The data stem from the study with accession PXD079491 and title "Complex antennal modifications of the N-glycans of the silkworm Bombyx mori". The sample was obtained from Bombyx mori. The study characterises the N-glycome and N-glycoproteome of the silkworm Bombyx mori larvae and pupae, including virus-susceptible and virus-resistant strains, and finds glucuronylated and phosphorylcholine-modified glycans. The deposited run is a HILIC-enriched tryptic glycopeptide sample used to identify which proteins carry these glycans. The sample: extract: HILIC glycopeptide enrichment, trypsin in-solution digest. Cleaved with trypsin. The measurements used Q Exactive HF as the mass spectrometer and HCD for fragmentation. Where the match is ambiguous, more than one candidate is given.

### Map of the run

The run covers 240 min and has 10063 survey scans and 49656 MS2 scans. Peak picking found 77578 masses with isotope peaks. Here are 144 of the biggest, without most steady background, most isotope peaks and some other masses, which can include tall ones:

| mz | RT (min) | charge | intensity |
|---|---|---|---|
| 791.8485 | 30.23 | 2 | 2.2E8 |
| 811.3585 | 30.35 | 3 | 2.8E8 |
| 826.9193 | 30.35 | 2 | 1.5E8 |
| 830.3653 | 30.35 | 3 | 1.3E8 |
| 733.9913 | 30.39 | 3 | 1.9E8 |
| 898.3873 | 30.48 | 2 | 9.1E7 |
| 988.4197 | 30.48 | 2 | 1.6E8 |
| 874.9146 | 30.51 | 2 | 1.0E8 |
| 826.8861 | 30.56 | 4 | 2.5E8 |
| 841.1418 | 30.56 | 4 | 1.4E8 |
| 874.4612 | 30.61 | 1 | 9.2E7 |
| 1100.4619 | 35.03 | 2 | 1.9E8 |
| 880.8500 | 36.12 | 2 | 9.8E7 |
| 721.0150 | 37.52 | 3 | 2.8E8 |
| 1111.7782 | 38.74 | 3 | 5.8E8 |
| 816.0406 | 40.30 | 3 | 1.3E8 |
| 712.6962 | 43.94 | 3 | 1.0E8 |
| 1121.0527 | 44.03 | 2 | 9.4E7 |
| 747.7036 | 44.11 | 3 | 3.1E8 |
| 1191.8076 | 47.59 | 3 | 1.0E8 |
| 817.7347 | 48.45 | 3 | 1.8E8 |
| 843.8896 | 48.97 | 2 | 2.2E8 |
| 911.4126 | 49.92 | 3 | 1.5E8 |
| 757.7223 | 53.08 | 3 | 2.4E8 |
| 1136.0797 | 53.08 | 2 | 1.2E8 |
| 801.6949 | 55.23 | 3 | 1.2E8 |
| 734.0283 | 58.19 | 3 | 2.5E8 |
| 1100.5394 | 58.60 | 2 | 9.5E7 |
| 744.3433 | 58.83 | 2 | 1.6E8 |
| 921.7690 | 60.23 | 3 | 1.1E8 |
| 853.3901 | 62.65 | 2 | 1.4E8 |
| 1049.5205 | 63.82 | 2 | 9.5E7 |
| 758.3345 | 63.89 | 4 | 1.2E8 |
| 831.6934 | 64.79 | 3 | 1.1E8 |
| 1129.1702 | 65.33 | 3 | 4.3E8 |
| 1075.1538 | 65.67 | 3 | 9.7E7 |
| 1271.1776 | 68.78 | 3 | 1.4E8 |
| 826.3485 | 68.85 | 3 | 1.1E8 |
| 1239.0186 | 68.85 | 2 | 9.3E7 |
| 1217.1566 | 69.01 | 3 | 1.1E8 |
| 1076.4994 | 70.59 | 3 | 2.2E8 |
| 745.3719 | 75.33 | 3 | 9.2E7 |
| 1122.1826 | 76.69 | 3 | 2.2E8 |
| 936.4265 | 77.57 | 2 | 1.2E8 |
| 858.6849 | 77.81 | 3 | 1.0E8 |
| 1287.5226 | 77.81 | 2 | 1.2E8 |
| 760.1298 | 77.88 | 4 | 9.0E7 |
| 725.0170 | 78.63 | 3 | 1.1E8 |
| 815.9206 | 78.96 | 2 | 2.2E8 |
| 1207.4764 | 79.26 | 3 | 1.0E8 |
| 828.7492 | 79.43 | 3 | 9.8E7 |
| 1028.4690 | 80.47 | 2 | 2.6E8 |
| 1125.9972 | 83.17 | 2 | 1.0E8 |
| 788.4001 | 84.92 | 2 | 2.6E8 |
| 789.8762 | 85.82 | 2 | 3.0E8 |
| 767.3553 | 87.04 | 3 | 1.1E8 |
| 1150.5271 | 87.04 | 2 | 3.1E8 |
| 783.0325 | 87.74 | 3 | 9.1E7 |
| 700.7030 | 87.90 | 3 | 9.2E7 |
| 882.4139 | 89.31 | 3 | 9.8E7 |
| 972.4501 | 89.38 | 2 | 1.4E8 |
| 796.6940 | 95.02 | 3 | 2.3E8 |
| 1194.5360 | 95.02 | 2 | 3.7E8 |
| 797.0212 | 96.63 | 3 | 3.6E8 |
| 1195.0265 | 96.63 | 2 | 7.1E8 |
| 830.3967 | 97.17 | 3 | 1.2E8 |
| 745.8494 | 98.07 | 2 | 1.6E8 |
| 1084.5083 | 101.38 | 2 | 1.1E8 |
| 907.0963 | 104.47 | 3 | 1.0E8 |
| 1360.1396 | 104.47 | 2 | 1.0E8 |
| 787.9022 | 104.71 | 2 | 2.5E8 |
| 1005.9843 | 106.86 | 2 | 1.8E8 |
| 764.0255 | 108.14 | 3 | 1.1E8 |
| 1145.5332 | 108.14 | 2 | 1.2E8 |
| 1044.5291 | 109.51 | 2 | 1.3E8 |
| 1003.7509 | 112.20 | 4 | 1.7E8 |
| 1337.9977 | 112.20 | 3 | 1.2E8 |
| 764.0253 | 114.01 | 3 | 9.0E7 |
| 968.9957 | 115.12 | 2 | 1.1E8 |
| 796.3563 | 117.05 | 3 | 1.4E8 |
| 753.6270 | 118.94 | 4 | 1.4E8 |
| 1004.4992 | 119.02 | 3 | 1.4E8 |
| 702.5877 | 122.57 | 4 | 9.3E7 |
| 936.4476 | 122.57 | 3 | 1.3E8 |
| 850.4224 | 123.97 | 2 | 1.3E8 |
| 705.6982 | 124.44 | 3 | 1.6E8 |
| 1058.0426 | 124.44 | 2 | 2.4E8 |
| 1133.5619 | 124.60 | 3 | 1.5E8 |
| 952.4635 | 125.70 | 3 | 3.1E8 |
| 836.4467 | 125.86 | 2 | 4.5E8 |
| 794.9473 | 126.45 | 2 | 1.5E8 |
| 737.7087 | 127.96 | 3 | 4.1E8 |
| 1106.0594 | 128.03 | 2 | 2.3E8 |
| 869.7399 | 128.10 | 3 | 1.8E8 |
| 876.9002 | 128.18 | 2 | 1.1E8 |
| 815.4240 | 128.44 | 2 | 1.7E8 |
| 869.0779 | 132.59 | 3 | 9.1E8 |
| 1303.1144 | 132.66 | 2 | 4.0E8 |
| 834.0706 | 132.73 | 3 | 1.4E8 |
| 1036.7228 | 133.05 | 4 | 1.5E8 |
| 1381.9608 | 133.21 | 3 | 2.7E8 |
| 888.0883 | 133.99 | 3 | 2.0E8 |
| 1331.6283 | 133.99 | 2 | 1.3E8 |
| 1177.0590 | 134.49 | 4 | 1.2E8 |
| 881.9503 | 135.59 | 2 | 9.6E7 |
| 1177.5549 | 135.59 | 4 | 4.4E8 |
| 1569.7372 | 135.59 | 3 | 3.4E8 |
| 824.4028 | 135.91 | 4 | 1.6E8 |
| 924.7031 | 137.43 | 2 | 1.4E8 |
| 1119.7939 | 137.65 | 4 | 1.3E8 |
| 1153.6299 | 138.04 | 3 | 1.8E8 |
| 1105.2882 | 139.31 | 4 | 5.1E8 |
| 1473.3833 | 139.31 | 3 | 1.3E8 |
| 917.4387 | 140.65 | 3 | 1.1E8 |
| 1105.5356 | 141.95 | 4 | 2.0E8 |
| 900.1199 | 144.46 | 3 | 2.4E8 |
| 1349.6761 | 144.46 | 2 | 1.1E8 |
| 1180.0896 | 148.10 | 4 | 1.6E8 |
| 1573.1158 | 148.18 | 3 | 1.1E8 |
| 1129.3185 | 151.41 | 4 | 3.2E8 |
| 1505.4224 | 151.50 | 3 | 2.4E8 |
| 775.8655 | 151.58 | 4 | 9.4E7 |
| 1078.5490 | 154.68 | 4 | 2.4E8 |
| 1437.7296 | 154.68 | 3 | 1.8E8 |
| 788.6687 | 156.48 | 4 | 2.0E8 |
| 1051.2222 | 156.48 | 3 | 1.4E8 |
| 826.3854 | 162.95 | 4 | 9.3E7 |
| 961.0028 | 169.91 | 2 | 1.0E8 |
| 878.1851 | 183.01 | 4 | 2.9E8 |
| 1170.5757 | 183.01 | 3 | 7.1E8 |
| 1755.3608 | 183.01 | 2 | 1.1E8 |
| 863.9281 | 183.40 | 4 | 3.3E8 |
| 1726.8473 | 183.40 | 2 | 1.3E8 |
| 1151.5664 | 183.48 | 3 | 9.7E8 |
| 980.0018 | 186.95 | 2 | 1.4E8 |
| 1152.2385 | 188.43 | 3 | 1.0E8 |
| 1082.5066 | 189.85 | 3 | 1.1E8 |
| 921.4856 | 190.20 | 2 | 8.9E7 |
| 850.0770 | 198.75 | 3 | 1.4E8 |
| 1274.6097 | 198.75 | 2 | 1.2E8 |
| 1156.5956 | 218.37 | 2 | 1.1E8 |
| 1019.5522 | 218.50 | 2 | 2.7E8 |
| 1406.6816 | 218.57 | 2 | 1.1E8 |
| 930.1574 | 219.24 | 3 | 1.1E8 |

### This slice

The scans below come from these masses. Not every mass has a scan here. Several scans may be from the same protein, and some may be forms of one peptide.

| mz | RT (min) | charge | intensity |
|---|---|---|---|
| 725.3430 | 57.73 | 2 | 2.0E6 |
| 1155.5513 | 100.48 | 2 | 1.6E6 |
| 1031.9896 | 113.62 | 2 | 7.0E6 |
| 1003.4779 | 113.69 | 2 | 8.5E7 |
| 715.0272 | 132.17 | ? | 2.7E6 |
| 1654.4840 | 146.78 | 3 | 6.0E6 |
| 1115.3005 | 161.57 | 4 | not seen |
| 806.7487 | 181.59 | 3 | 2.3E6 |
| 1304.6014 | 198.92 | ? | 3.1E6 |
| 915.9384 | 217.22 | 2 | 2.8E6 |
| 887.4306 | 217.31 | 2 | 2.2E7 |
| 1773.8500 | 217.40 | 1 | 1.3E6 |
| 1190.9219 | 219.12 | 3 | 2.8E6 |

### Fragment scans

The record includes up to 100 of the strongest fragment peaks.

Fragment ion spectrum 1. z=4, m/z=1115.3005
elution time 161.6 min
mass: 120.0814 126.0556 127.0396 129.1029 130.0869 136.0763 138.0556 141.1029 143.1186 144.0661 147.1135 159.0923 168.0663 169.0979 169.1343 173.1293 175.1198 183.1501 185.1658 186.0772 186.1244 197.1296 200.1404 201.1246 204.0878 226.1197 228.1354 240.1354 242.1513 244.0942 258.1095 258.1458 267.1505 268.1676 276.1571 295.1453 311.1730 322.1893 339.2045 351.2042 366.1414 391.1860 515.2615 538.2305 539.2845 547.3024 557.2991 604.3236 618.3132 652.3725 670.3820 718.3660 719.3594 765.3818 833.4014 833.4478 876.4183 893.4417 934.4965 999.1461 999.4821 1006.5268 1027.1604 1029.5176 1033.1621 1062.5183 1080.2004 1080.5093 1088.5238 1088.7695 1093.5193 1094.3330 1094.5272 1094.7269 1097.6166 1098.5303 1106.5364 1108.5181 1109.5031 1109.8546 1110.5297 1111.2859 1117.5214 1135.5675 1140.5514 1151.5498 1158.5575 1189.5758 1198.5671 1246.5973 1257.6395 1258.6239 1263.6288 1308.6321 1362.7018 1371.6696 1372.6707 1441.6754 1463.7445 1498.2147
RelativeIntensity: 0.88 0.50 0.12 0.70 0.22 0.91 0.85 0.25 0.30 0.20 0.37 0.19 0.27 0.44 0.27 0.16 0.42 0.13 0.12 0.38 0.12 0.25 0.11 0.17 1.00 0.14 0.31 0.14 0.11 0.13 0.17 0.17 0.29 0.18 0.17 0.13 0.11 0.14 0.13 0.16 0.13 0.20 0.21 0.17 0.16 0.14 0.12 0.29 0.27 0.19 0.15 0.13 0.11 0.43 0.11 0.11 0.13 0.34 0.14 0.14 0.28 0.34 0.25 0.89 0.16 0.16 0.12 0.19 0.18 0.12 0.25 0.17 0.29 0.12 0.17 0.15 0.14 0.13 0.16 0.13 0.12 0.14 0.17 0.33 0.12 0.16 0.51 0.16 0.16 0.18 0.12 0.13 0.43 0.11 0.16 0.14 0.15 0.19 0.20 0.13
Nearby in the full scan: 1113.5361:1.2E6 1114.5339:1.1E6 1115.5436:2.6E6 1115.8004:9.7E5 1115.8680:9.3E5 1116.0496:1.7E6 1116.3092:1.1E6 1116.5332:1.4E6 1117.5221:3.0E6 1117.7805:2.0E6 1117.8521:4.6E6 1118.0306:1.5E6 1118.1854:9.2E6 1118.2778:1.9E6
Annotation: 136.0763 -> Y immonium, 120.0814 -> F immonium, 129.1029 -> y1-18, 765.3818 -> y6, 1263.6288 -> y10, 147.1135 -> y1, 893.4417 -> y7, 1006.5268 -> y8, 1135.5675 -> y9, 267.1505 -> a2, 999.4821 -> b26(3+) 13C, 618.3132 -> y5, 130.0869 -> y1-17, 1463.7445 -> y12, 391.1860 -> y3, 1441.6754 -> b25(2+), 1246.5973 -> y10-17, 258.1458 -> y2-18, 276.1571 -> y2, 538.2305 -> b4, 1151.5498 -> b30(3+), 1362.7018 -> y11, 1198.5671 -> b20(2+), 999.1461 -> b26(3+), 1498.2147 -> b26(2+), 295.1453 -> b2
Shortlist:
1. FFQDIYNETTTKPFVHPDSQPSTSNITVQELQFNLDEK	90%
Protein: Choline/carnitine acyltransferase domain-containing protein (A0A8R2C7Q4)

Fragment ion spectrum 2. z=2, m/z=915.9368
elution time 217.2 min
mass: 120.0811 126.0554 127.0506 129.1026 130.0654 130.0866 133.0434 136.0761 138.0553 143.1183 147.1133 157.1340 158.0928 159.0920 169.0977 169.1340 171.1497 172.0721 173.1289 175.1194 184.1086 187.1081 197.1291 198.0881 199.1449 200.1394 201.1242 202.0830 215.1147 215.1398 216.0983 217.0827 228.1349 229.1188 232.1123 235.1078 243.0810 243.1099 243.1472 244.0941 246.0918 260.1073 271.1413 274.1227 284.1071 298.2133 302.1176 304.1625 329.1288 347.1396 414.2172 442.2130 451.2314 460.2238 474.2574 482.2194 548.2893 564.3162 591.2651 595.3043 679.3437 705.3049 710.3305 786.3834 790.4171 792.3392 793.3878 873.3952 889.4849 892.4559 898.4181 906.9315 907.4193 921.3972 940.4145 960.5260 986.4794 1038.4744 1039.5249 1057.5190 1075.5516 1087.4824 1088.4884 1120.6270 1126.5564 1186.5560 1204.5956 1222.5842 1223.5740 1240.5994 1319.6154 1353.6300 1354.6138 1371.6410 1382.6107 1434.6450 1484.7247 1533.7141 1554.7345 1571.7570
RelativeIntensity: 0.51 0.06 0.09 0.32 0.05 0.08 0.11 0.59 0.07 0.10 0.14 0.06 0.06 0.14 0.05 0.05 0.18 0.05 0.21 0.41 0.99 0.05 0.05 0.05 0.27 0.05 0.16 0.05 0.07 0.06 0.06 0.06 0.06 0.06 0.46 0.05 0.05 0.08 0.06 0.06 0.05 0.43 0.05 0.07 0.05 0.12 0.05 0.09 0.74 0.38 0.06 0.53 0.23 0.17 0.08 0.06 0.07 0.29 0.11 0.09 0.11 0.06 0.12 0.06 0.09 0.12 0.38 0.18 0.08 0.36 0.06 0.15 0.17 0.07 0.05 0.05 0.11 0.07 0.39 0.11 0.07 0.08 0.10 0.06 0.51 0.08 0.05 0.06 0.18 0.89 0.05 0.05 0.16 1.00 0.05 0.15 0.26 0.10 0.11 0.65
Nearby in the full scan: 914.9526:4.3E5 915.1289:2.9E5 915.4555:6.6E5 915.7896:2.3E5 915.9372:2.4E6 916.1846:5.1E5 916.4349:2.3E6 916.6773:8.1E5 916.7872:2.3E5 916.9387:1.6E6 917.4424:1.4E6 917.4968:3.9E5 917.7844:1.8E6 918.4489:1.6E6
Annotation: 1371.6410 -> y11, 1240.5994 -> y10, 329.1288 -> b3-18, 1571.7570 -> y13, 442.2130 -> b4-18, 120.0811 -> F immonium, 1126.5564 -> y9, 232.1123 -> a2, 260.1073 -> b2, 175.1194 -> y1, 1039.5249 -> y8, 347.1396 -> b3, 793.3878 -> y6, 892.4559 -> y7, 564.3162 -> y4, 1484.7247 -> y12, 451.2314 -> y3, 173.1289 -> internal SI-28, 1223.5740 -> y10-17, 460.2238 -> b4, 907.4193 -> prec-17(2+), 201.1242 -> internal SI, 1354.6138 -> y11-17, 906.9315 -> prec-18(2+), 792.3392 -> b7, 591.2651 -> b5, 1554.7345 -> y13-17, 679.3437 -> y5, 304.1625 -> y2, 921.3972 -> b8-18, 1038.4744 -> b9, 705.3049 -> b6, 229.1188 -> internal DI, 786.3834 -> y13(2+), 158.0928 -> y1-17, 1222.5842 -> y10-18, 235.1078 -> internal SF, 246.0918 -> internal MN, 202.0830 -> internal NS, 1353.6300 -> y11-18
Shortlist:
1. [Carbamidomethyl]-AMSIMNSFVNDIFER	60%
2. AM[Carbamidomethyl]SIMNSFVNDIFER	10%
Positional isomers that this scan does not fully resolve.
Protein: Histone H2B (H2B-L, B9X1G5), if the peptide is right

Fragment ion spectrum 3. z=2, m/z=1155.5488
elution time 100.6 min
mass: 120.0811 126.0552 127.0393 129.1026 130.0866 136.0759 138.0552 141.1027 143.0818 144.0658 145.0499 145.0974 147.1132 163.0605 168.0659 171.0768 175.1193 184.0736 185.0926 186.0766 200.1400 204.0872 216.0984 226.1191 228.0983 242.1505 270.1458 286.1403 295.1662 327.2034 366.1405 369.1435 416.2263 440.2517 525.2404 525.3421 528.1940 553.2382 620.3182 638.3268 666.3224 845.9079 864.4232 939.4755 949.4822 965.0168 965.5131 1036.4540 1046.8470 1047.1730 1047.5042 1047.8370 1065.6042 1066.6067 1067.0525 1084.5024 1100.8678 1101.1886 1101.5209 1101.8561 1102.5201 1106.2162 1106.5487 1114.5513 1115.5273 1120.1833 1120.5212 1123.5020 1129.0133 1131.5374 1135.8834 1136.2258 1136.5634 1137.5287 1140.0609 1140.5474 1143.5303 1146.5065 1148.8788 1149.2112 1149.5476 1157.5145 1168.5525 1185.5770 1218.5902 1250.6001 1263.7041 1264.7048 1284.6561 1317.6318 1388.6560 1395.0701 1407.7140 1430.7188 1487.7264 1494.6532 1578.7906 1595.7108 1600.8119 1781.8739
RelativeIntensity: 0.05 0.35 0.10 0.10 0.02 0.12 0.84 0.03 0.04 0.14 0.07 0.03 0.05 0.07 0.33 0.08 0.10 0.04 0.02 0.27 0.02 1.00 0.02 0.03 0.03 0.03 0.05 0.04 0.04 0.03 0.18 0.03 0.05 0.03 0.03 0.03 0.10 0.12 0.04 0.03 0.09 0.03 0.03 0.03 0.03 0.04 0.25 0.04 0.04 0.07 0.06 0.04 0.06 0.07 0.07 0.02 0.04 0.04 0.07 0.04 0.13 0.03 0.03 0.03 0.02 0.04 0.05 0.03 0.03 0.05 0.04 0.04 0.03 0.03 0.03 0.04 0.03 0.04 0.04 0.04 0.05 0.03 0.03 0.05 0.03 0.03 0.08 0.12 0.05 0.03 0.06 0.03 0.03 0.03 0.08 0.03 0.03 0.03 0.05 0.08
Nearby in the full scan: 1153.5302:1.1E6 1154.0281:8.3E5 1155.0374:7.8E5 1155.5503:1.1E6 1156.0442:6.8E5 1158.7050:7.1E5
Annotation: 175.1193 -> y1, 1149.5476 -> y10, 1131.5374 -> y10-18, 286.1403 -> b3, 1036.4540 -> y9, 1143.5303 -> b11-18, 1250.6001 -> y11, 1494.6532 -> y13, 1595.7108 -> y14
Shortlist:
1. VDAITNTTDETLTESNEVSDR	90%
Protein: Protein GDAP2 homolog (A0A8R2R0S4)

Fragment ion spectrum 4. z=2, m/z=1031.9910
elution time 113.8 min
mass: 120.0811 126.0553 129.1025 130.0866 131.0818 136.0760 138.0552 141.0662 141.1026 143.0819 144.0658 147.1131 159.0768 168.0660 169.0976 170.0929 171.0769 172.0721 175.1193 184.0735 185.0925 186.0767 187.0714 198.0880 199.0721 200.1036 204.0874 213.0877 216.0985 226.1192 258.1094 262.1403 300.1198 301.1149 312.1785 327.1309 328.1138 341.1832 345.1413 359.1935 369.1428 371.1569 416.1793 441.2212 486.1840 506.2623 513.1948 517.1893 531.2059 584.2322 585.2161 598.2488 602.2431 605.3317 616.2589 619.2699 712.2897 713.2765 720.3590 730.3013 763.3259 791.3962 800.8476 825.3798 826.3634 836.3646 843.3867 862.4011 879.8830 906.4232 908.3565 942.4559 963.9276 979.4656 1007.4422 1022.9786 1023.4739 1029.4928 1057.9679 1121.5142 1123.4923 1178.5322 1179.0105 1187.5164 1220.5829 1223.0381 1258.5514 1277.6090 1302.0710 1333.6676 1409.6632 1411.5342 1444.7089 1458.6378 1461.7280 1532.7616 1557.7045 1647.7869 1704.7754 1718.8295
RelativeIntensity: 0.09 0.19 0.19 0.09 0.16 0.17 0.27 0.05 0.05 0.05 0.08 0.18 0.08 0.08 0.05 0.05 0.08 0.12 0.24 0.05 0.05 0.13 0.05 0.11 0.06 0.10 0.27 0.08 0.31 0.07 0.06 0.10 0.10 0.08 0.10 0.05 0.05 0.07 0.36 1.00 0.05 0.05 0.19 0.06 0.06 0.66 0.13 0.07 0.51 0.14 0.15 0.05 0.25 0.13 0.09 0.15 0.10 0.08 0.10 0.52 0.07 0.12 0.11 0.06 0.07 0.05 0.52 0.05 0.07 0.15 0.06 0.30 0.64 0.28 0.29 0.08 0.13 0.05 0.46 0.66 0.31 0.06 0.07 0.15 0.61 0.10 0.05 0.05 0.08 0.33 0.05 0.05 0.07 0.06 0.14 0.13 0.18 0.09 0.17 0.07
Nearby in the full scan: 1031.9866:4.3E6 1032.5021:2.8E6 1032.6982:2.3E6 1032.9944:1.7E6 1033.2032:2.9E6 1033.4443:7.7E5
Annotation: 359.1935 -> y3, 1121.5142 -> y10, 506.2623 -> y4, 1220.5829 -> y11, 843.3867 -> b8, 730.3013 -> b7, 531.2059 -> b5, 345.1413 -> b3, 1333.6676 -> y12, 216.0985 -> b2, 942.4559 -> b9, 602.2431 -> b6, 416.1793 -> b4, 129.1025 -> y1-18, 1557.7045 -> b15, 147.1131 -> y1, 1704.7754 -> b16, 131.0818 -> a1, 906.4232 -> y8, 584.2322 -> b6-18, 1461.7280 -> y13, 1023.4739 -> prec-17(2+), 605.3317 -> y5, 513.1948 -> b5-18, 1532.7616 -> y14, 791.3962 -> y7, 198.0880 -> b2-18, 262.1403 -> y2, 712.2897 -> b7-18, 720.3590 -> y6, 200.1036 -> internal AQ, 1647.7869 -> y15, 120.0811 -> F immonium, 130.0866 -> y1-17, 713.2765 -> b7-17, 213.0877 -> internal PD, 159.0768 -> b1, 1022.9786 -> prec-18(2+), 1718.8295 -> y16, 826.3634 -> b8-17, 341.1832 -> y3-18, 1444.7089 -> y13-17, 825.3798 -> b8-18, 1458.6378 -> b14, 258.1094 -> internal GEA, 185.0925 -> internal PD-28, 187.0714 -> internal GE, 327.1309 -> b3-18, 1029.4928 -> b10
Shortlist:
1. [Carbamidomethyl]-TGEADAQIVSQDADVFPDK	30%
Protein: Putative cuticle protein (BmorCPR3, C0H6J4), if the peptide is right

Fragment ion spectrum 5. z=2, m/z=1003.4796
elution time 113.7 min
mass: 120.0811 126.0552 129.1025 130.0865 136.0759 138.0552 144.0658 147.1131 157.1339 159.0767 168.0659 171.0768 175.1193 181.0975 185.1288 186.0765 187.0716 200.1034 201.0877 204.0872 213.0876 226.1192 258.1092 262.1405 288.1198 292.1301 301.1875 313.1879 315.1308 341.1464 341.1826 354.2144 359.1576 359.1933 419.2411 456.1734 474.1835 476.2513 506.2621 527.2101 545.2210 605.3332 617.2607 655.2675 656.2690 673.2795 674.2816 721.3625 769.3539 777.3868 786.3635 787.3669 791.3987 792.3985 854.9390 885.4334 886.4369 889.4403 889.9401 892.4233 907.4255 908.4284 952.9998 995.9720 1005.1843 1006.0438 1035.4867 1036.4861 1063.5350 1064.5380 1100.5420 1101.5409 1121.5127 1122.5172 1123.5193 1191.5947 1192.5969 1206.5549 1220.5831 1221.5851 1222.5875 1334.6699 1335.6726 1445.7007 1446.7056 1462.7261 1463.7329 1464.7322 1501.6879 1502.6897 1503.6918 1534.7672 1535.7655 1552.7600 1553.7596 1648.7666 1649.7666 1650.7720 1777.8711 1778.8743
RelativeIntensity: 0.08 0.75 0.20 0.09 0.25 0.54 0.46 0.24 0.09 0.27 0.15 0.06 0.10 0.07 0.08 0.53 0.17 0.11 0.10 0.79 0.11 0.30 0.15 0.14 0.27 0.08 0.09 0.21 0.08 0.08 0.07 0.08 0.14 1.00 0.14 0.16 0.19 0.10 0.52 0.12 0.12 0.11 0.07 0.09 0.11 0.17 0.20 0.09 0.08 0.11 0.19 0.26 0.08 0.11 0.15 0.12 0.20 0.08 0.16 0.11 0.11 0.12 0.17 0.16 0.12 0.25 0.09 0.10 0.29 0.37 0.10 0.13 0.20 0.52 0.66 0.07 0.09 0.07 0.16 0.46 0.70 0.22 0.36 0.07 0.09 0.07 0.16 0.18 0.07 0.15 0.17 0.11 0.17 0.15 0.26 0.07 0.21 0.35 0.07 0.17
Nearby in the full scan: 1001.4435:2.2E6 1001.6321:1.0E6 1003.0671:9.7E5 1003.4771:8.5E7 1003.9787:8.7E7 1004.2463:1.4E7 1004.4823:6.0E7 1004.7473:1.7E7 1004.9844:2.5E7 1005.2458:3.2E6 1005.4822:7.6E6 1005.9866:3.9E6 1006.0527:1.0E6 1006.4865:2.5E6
Annotation: 359.1933 -> y3, 506.2621 -> y4, 288.1198 -> b3, 159.0767 -> b2, 147.1131 -> y1, 313.1879 -> internal AQI, 129.1025 -> y1-18, 1121.5127 -> y10, 474.1835 -> b5, 786.3635 -> b8, 673.2795 -> b7, 456.1734 -> b5-18, 1220.5831 -> y11, 258.1092 -> internal GEA, 262.1405 -> y2, 359.1576 -> b4, 545.2210 -> b6, 885.4334 -> b9, 527.2101 -> b6-18, 605.3332 -> y5, 130.0865 -> y1-17, 655.2675 -> b7-18, 120.0811 -> F immonium, 315.1308 -> internal DAQ, 341.1464 -> b4-18, 791.3987 -> y7, 341.1826 -> y3-18
Shortlist:
1. TGEADAQIVSQDADVFPDK	99%
Protein: Putative cuticle protein (BmorCPR3, C0H6J4)

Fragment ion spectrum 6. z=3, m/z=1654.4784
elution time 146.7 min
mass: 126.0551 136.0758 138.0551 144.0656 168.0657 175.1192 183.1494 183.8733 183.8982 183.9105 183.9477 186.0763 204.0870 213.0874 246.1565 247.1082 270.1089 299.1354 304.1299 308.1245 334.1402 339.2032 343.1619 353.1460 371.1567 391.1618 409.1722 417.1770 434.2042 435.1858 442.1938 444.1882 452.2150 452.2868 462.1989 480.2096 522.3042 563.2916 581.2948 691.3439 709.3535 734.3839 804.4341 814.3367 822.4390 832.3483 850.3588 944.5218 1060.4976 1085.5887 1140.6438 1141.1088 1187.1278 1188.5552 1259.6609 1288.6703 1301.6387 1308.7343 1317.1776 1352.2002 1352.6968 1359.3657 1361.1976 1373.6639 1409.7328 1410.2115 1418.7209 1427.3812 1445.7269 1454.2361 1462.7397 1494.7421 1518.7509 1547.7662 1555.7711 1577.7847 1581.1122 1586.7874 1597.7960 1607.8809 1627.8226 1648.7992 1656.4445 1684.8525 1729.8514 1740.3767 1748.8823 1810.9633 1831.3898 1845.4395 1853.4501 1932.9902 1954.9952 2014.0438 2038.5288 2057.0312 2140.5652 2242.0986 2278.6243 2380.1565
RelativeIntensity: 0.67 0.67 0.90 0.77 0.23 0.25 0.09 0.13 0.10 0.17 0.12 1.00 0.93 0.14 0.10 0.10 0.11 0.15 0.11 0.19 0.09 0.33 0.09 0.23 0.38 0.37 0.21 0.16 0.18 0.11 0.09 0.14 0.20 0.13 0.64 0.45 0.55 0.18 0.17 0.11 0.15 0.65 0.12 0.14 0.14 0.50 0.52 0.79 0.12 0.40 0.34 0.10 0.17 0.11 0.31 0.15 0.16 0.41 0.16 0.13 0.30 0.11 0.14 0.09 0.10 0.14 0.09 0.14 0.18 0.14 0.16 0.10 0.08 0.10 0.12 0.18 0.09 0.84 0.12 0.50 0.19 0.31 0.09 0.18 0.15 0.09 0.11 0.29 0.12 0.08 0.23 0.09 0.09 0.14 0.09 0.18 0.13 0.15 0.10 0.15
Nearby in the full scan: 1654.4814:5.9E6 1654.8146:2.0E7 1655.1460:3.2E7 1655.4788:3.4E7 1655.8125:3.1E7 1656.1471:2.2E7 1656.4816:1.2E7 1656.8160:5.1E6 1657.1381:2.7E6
Annotation: no assignments
Shortlist: unidentified

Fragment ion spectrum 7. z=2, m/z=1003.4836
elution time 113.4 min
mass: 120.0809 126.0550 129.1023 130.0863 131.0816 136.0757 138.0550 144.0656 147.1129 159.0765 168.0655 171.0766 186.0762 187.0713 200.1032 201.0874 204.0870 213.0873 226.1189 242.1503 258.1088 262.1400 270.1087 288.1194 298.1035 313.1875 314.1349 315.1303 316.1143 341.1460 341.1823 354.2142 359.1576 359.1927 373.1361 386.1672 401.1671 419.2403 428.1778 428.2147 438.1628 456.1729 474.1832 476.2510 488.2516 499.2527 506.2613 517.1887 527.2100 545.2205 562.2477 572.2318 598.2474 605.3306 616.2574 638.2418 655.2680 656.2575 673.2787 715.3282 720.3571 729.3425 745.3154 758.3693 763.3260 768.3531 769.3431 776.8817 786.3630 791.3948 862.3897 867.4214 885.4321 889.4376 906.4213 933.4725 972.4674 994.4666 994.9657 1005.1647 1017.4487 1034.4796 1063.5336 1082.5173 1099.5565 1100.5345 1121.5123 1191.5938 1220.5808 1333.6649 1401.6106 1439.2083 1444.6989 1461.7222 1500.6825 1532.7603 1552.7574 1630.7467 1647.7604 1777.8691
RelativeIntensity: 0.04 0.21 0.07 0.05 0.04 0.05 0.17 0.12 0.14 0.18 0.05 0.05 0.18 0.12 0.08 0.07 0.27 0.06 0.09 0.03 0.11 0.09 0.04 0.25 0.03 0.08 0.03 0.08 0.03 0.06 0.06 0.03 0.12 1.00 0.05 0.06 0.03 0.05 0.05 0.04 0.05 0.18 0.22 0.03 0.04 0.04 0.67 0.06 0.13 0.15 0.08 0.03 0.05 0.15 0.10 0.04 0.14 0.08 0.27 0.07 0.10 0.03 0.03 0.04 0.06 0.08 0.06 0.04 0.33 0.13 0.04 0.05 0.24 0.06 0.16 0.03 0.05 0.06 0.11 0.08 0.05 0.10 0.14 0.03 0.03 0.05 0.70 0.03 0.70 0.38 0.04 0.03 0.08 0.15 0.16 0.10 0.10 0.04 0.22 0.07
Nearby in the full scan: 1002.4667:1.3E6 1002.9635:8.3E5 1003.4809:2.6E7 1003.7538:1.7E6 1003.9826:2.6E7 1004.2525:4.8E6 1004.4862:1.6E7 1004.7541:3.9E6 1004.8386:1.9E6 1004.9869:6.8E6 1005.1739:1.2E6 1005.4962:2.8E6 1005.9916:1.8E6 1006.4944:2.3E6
The same precursor as scan 5 and at about the same time. Shared peaks include scan 5's y1, y2, y3, y4, y5, y7, y10 and y11.
Annotation: 359.1927 -> y3, 1121.5123 -> y10, 1220.5808 -> y11, 506.2613 -> y4, 1333.6649 -> y12, 786.3630 -> b8, 673.2787 -> b7, 288.1194 -> b3, 885.4321 -> b9, 1647.7604 -> b16, 474.1832 -> b5, 159.0765 -> b2, 456.1729 -> b5-18, 906.4213 -> y8, 1500.6825 -> b15, 545.2205 -> b6, 605.3306 -> y5, 1461.7222 -> y13, 655.2680 -> b7-18, 147.1129 -> y1, 527.2100 -> b6-18, 791.3948 -> y7, 359.1576 -> b4, 187.0713 -> internal GE, 258.1088 -> internal GEA, 994.9657 -> prec-17(2+), 1532.7603 -> y14, 720.3571 -> y6, 1034.4796 -> y9, 262.1400 -> y2, 313.1875 -> internal AQI, 1444.6989 -> y13-17, 768.3531 -> b8-18, 200.1032 -> internal AQ, 315.1303 -> internal DAQ, 656.2575 -> b7-17, 129.1023 -> y1-18, 201.0874 -> internal EA, 769.3431 -> b8-17, 341.1460 -> b4-18, 994.4666 -> prec-18(2+), 213.0873 -> internal PD, 341.1823 -> y3-18, 386.1672 -> internal ADAQ, 130.0863 -> y1-17, 373.1361 -> internal GEAD, 972.4674 -> b10, 1017.4487 -> y9-17, 867.4214 -> b9-18, 1401.6106 -> b14, 758.3693 -> y14-17(2+), 270.1087 -> b3-18, 120.0809 -> F immonium, 131.0816 -> a2, 488.2516 -> y4-18, 428.2147 -> internal DAQI, 298.1035 -> internal EAD-18, 401.1671 -> internal DADV, 1082.5173 -> b11-18, 242.1503 -> internal QI, 316.1143 -> internal EAD
Shortlist:
1. TGEADAQIVSQDADVFPDK	99%
Protein: Putative cuticle protein (BmorCPR3, C0H6J4)

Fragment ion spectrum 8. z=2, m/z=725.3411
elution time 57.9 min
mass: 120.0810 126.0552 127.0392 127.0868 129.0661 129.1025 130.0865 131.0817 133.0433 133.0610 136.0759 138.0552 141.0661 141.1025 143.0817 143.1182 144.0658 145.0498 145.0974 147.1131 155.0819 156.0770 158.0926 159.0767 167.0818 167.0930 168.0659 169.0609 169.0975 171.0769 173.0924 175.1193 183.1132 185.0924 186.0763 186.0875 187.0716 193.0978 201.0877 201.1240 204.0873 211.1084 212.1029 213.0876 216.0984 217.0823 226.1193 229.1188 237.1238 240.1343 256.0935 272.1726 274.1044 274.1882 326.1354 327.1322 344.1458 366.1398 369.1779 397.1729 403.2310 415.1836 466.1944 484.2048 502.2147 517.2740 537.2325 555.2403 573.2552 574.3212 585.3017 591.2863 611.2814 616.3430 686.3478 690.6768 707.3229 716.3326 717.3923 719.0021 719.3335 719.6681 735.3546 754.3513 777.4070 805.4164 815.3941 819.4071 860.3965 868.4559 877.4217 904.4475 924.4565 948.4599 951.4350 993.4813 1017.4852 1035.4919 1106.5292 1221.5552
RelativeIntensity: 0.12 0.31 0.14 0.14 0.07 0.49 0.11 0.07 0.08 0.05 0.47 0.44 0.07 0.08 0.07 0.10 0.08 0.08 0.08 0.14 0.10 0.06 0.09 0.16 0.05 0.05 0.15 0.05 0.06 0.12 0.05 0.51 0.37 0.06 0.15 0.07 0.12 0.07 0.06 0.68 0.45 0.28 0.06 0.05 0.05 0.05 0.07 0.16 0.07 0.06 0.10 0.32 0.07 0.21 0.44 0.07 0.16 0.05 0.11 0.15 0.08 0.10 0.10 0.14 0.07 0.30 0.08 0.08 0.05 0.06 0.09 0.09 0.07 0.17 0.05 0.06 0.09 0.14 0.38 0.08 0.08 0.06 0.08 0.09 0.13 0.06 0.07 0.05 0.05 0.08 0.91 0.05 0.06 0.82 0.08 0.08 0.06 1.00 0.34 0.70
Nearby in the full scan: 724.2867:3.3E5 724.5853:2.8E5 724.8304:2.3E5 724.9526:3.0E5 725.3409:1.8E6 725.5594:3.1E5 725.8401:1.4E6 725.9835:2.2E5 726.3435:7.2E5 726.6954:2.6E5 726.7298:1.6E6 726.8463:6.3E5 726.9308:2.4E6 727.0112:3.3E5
Annotation: 1035.4919 -> y9, 877.4217 -> y7, 948.4599 -> y8, 1221.5552 -> y11, 201.1240 -> a2, 175.1193 -> y1, 326.1354 -> b3-18, 717.3923 -> y6, 1106.5292 -> y10, 517.2740 -> y4, 211.1084 -> b2-18, 274.1882 -> y2, 616.3430 -> y5, 229.1188 -> b2, 344.1458 -> b3, 159.0767 -> internal AS, 397.1729 -> b4-18, 716.3326 -> prec-18(2+), 484.2048 -> b5-18, 187.0716 -> internal DA, 256.0935 -> internal DAS-18, 415.1836 -> b4, 158.0926 -> y1-17, 403.2310 -> y3, 555.2403 -> b6-18, 133.0433 -> C(cam) immonium, 502.2147 -> b5, 131.0817 -> internal AS-28, 141.0661 -> internal AS-18, 611.2814 -> y11(2+), 274.1044 -> internal DAS, 1017.4852 -> y9-18, 860.3965 -> y7-17, 573.2552 -> b6
Shortlist:
1. EVDASAC[Carbamidomethyl]TVNEVR	99%
Protein: Niemann-Pick disease type-C2 like protein (NPC2a, Q69FX2)

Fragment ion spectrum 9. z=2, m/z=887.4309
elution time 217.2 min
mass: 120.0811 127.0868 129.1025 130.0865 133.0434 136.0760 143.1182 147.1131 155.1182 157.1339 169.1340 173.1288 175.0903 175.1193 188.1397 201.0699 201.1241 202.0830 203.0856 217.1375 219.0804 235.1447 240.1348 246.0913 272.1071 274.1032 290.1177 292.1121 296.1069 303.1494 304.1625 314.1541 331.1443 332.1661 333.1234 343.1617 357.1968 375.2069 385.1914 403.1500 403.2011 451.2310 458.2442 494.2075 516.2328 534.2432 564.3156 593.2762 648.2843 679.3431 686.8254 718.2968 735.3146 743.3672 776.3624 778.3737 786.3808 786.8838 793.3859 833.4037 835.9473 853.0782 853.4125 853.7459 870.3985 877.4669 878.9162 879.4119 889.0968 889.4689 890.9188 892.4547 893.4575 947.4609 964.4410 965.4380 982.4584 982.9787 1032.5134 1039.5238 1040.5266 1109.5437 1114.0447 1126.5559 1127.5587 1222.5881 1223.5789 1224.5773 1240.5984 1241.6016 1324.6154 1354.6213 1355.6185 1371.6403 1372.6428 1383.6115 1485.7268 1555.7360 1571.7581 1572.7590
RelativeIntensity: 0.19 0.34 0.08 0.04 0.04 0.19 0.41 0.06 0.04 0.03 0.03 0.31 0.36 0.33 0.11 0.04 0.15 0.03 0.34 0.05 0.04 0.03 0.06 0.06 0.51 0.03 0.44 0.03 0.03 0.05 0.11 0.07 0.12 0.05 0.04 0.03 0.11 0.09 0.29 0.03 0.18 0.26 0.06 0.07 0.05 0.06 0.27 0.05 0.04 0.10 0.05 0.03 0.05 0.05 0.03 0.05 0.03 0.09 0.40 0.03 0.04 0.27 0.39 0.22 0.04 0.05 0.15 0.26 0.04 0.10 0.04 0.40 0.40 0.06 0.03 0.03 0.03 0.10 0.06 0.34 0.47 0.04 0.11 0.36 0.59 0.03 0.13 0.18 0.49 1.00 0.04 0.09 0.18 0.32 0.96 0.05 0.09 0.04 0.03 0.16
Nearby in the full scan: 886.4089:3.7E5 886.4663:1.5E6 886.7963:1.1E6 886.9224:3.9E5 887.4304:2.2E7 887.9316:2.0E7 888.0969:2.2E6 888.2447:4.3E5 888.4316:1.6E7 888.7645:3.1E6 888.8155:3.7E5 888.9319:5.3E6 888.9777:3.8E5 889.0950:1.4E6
Annotation: 272.1071 -> b3-18, 1240.5984 -> y10, 290.1177 -> b3, 893.4575 -> y7 13C, 793.3859 -> y6, 892.4547 -> y7, 1126.5559 -> y9, 175.0903 -> a2, 203.0856 -> b2, 1039.5238 -> y8, 175.1193 -> y1, 1371.6403 -> y11, 173.1288 -> internal SI-28, 385.1914 -> b4-18, 564.3156 -> y4, 879.4119 -> prec-17(2+) 13C, 451.2310 -> y3, 120.0811 -> F immonium, 403.2011 -> b4, 1224.5773 -> y10-17 13C, 201.1241 -> internal SI, 878.9162 -> prec-17(2+), 1223.5789 -> y10-17, 304.1625 -> y2, 679.3431 -> y5, 375.2069 -> a4, 1354.6213 -> y11-17, 314.1541 -> internal MSI-18, 534.2432 -> b5, 246.0913 -> internal MN, 516.2328 -> b5-18, 332.1661 -> internal MSI, 735.3146 -> b7, 201.0699 -> internal MS-18, 333.1234 -> internal MNS, 648.2843 -> b6, 219.0804 -> internal MS, 202.0830 -> internal NS, 776.3624 -> y6-17, 343.1617 -> internal NDI, 718.2968 -> b7-17, 786.3808 -> y13(2+), 1222.5881 -> y10-18, 1571.7581 -> y13
Shortlist:
1. AMSIMNSFVNDIFER	99%
Protein: Histone H2B (H2B-L, B9X1G5)

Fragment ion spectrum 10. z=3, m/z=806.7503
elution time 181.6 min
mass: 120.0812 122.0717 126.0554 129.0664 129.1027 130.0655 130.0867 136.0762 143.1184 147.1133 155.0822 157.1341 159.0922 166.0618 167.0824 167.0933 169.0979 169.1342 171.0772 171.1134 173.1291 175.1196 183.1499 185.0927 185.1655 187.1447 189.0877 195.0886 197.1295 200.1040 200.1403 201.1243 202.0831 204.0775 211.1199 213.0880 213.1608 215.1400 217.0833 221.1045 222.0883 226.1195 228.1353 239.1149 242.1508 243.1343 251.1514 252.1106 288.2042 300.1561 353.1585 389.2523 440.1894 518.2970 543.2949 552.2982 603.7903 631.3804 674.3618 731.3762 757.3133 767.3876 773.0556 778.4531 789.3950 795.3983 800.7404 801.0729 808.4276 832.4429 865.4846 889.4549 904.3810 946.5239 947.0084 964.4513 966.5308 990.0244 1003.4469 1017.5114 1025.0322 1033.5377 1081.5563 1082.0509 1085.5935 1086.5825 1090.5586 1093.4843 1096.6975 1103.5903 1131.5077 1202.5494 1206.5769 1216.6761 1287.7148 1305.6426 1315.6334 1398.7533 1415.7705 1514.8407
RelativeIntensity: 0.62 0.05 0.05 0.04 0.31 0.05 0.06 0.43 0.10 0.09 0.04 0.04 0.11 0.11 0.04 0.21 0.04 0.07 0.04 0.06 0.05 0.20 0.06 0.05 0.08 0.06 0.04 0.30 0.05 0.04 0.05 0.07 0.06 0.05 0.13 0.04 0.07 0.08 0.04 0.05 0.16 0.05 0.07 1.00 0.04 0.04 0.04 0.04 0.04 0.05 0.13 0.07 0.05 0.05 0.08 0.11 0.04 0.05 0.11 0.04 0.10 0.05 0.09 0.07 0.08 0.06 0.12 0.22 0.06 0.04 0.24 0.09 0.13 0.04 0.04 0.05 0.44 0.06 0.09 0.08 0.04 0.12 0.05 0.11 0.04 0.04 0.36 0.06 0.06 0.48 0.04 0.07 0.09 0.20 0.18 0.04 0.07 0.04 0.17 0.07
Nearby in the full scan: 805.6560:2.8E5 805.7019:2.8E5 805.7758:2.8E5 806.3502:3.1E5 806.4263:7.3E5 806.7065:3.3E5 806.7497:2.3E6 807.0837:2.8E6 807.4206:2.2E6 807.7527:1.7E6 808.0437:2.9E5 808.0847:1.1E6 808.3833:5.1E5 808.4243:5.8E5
Annotation: 239.1149 -> b2, 120.0812 -> F immonium, 1103.5903 -> y9, 966.5308 -> y8, 1090.5586 -> y19(2+), 865.4846 -> y7, 801.0729 -> prec-17(3+), 175.1196 -> y1, 1216.6761 -> y10, 1287.7148 -> y11, 1415.7705 -> y12, 904.3810 -> b8, 353.1585 -> b3, 211.1199 -> a2, 800.7404 -> prec-18(3+), 1033.5377 -> y18(2+), 1082.0509 -> y19-17(2+), 552.2982 -> y9(2+), 757.3133 -> b7, 773.0556 -> y20(3+), 1003.4469 -> b9, 215.1400 -> internal IT, 543.2949 -> y9-18(2+), 389.2523 -> y3, 1514.8407 -> y13, 228.1353 -> internal VQ, 1202.5494 -> b11, 778.4531 -> y6, 1315.6334 -> b12, 187.1447 -> internal IT-28, 990.0244 -> y17(2+), 202.0831 -> internal NS, 1081.5563 -> y19-18(2+), 197.1295 -> internal IT-18, 631.3804 -> y5, 221.1045 -> b2-18, 440.1894 -> b4, 200.1403 -> internal VQ-28, 518.2970 -> y4, 243.1343 -> internal LE, 251.1514 -> internal LH, 252.1106 -> internal HN, 1131.5077 -> b10, 171.0772 -> internal ST-18, 1025.0322 -> y18-17(2+), 189.0877 -> internal ST, 1398.7533 -> y12-17, 200.1040 -> internal QA
Shortlist:
1. THNSSTEFVQALHTSFLEITR	99%
Protein: Choline/carnitine acyltransferase domain-containing protein (A0A8R2C7Q4)

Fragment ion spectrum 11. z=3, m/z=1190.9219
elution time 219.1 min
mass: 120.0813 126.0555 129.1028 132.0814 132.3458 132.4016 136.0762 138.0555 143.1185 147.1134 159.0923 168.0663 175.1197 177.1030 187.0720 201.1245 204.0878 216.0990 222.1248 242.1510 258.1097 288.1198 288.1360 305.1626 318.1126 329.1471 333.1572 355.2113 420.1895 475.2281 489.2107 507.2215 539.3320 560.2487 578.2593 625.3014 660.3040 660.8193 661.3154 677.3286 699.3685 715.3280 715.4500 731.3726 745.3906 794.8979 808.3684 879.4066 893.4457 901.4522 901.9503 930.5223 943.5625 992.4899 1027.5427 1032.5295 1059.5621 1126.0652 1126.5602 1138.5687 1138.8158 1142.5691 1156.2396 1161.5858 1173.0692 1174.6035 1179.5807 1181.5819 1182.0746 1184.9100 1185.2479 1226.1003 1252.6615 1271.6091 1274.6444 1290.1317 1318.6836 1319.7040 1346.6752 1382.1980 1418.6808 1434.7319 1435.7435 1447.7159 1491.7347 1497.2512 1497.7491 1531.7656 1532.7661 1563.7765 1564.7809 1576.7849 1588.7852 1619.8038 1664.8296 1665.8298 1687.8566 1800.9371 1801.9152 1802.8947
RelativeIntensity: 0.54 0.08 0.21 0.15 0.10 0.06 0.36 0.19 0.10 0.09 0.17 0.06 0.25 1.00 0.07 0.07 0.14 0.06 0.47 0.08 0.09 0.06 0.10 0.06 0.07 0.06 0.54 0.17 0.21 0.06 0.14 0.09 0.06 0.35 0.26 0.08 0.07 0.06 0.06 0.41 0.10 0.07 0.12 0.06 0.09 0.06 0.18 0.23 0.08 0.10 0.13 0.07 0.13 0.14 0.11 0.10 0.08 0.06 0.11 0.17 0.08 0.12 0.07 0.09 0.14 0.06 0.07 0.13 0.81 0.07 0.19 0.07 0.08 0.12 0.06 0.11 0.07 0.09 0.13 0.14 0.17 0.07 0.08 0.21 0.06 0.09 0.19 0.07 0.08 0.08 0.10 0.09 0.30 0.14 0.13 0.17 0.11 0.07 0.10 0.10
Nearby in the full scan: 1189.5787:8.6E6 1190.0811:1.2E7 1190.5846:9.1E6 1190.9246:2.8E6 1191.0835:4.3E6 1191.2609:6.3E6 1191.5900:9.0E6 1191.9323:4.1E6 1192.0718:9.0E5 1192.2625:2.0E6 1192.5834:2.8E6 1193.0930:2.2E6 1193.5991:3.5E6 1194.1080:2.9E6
Annotation: 177.1030 -> a1, 120.0813 -> F immonium, 333.1572 -> b2, 677.3286 -> b6, 136.0762 -> Y immonium, 560.2487 -> b5-18, 1588.7852 -> y14, 578.2593 -> b5, 879.4066 -> b8, 1447.7159 -> y26(2+), 129.1028 -> y1-18, 420.1895 -> b3, 1185.2479 -> prec-17(3+), 1497.7491 -> y27(2+) 13C, 808.3684 -> b7, 1418.6808 -> y12, 355.2113 -> y3, 1619.8038 -> y30(2+), 1382.1980 -> y25(2+), 489.2107 -> b4-18, 992.4899 -> b9, 1346.6752 -> y24(2+), 1271.6091 -> y11, 1142.5691 -> y10, 1027.5427 -> y9, 1687.8566 -> y15, 1126.5602 -> y20(2+) 13C, 1290.1317 -> y23(2+), 699.3685 -> y6, 147.1134 -> y1, 1497.2512 -> y27(2+), 507.2215 -> b4, 1161.5858 -> y21(2+), 258.1097 -> internal QE, 1532.7661 -> y28(2+), 242.1510 -> internal LQ, 1226.1003 -> y22(2+), 1531.7656 -> y13, 201.1245 -> y2-17, 1800.9371 -> y16, 660.3040 -> b6-17, 1184.9100 -> prec-18(3+), 329.1471 -> internal QEA, 539.3320 -> y5, 794.8979 -> y14(2+), 1126.0652 -> y20(2+), 305.1626 -> a2, 216.0990 -> internal QS, 288.1198 -> internal EAS
Shortlist:
1. [Carbamidomethyl]-FQSSAVMALQEASEAYLVGLFEDTNLC[Carbamidomethyl]AIHAK	65%
Protein: a variant or close relative of Histone H3 (778457, Q2F687), if the peptide is right

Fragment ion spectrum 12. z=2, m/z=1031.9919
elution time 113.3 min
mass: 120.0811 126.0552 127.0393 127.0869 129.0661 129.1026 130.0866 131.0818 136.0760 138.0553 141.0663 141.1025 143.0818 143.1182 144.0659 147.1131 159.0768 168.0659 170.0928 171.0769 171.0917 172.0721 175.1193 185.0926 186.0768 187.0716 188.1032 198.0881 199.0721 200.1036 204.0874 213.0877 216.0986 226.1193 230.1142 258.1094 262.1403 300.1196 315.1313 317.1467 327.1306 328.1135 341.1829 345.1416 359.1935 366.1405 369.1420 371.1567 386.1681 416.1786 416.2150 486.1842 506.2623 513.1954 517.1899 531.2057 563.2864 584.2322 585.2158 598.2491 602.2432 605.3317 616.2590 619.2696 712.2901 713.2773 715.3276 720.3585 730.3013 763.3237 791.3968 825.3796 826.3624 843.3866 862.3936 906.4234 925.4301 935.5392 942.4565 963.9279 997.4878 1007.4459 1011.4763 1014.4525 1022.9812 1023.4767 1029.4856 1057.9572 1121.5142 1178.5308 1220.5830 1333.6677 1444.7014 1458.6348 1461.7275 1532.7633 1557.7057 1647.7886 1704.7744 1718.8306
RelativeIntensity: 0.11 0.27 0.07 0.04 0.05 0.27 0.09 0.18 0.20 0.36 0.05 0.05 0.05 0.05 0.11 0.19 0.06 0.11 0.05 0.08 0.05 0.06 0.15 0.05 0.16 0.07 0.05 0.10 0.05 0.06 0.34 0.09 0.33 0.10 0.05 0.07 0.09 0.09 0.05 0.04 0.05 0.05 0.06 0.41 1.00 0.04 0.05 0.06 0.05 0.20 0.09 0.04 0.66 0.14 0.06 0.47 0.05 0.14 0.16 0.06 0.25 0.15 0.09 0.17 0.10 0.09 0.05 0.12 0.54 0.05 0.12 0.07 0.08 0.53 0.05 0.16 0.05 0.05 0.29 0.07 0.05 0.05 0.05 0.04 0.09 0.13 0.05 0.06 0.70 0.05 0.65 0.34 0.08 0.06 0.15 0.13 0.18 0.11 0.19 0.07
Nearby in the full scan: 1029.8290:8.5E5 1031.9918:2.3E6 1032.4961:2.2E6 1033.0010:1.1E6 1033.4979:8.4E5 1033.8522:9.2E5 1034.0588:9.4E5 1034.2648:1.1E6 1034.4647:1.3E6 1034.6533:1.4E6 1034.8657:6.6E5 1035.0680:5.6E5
Annotation: no assignments
Shortlist: not identified

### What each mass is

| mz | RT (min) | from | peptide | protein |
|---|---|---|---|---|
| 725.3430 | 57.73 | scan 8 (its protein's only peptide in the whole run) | EVDASAC[Carbamidomethyl]TVNEVR | NPC2a (rests on one peptide) |
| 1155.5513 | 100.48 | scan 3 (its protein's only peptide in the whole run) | VDAITNTTDETLTESNEVSDR | Protein GDAP2 homolog (A0A8R2R0S4) (rests on one peptide) |
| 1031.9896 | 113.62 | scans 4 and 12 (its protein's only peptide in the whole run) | [Carbamidomethyl]-TGEADAQIVSQDADVFPDK (only a guess) | BmorCPR3, if the peptide is right (rests on one peptide) |
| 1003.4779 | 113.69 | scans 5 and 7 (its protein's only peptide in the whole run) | TGEADAQIVSQDADVFPDK | BmorCPR3 (rests on one peptide) |
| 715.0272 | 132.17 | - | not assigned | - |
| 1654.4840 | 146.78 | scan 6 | not assigned | - |
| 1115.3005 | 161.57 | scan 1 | FFQDIYNETTTKPFVHPDSQPSTSNITVQELQFNLDEK | Choline/carnitine acyltransferase domain-containing protein (A0A8R2C7Q4) |
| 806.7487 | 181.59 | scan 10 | THNSSTEFVQALHTSFLEITR | Choline/carnitine acyltransferase domain-containing protein (A0A8R2C7Q4) |
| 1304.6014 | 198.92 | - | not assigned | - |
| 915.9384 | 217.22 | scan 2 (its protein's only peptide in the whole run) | [Carbamidomethyl]-AMSIMNSFVNDIFER (uncertain) | H2B-L, if the peptide is right (rests on one peptide) |
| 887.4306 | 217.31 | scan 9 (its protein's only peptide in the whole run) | AMSIMNSFVNDIFER | H2B-L (rests on one peptide) |
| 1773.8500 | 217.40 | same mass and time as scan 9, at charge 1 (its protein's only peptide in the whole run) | AMSIMNSFVNDIFER | H2B-L (rests on one peptide) |
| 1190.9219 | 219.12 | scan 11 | [Carbamidomethyl]-FQSSAVMALQEASEAYLVGLFEDTNLC[Carbamidomethyl]AIHAK (uncertain) | a variant or close relative of Histone H3 (Q2F687), if the peptide is right |

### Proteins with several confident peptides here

- Scans 1 and 10: 2 peptides of Choline/carnitine acyltransferase domain-containing protein (A0A8R2C7Q4). These scans cover residues 388-425 and 631-651 of its 655 residues.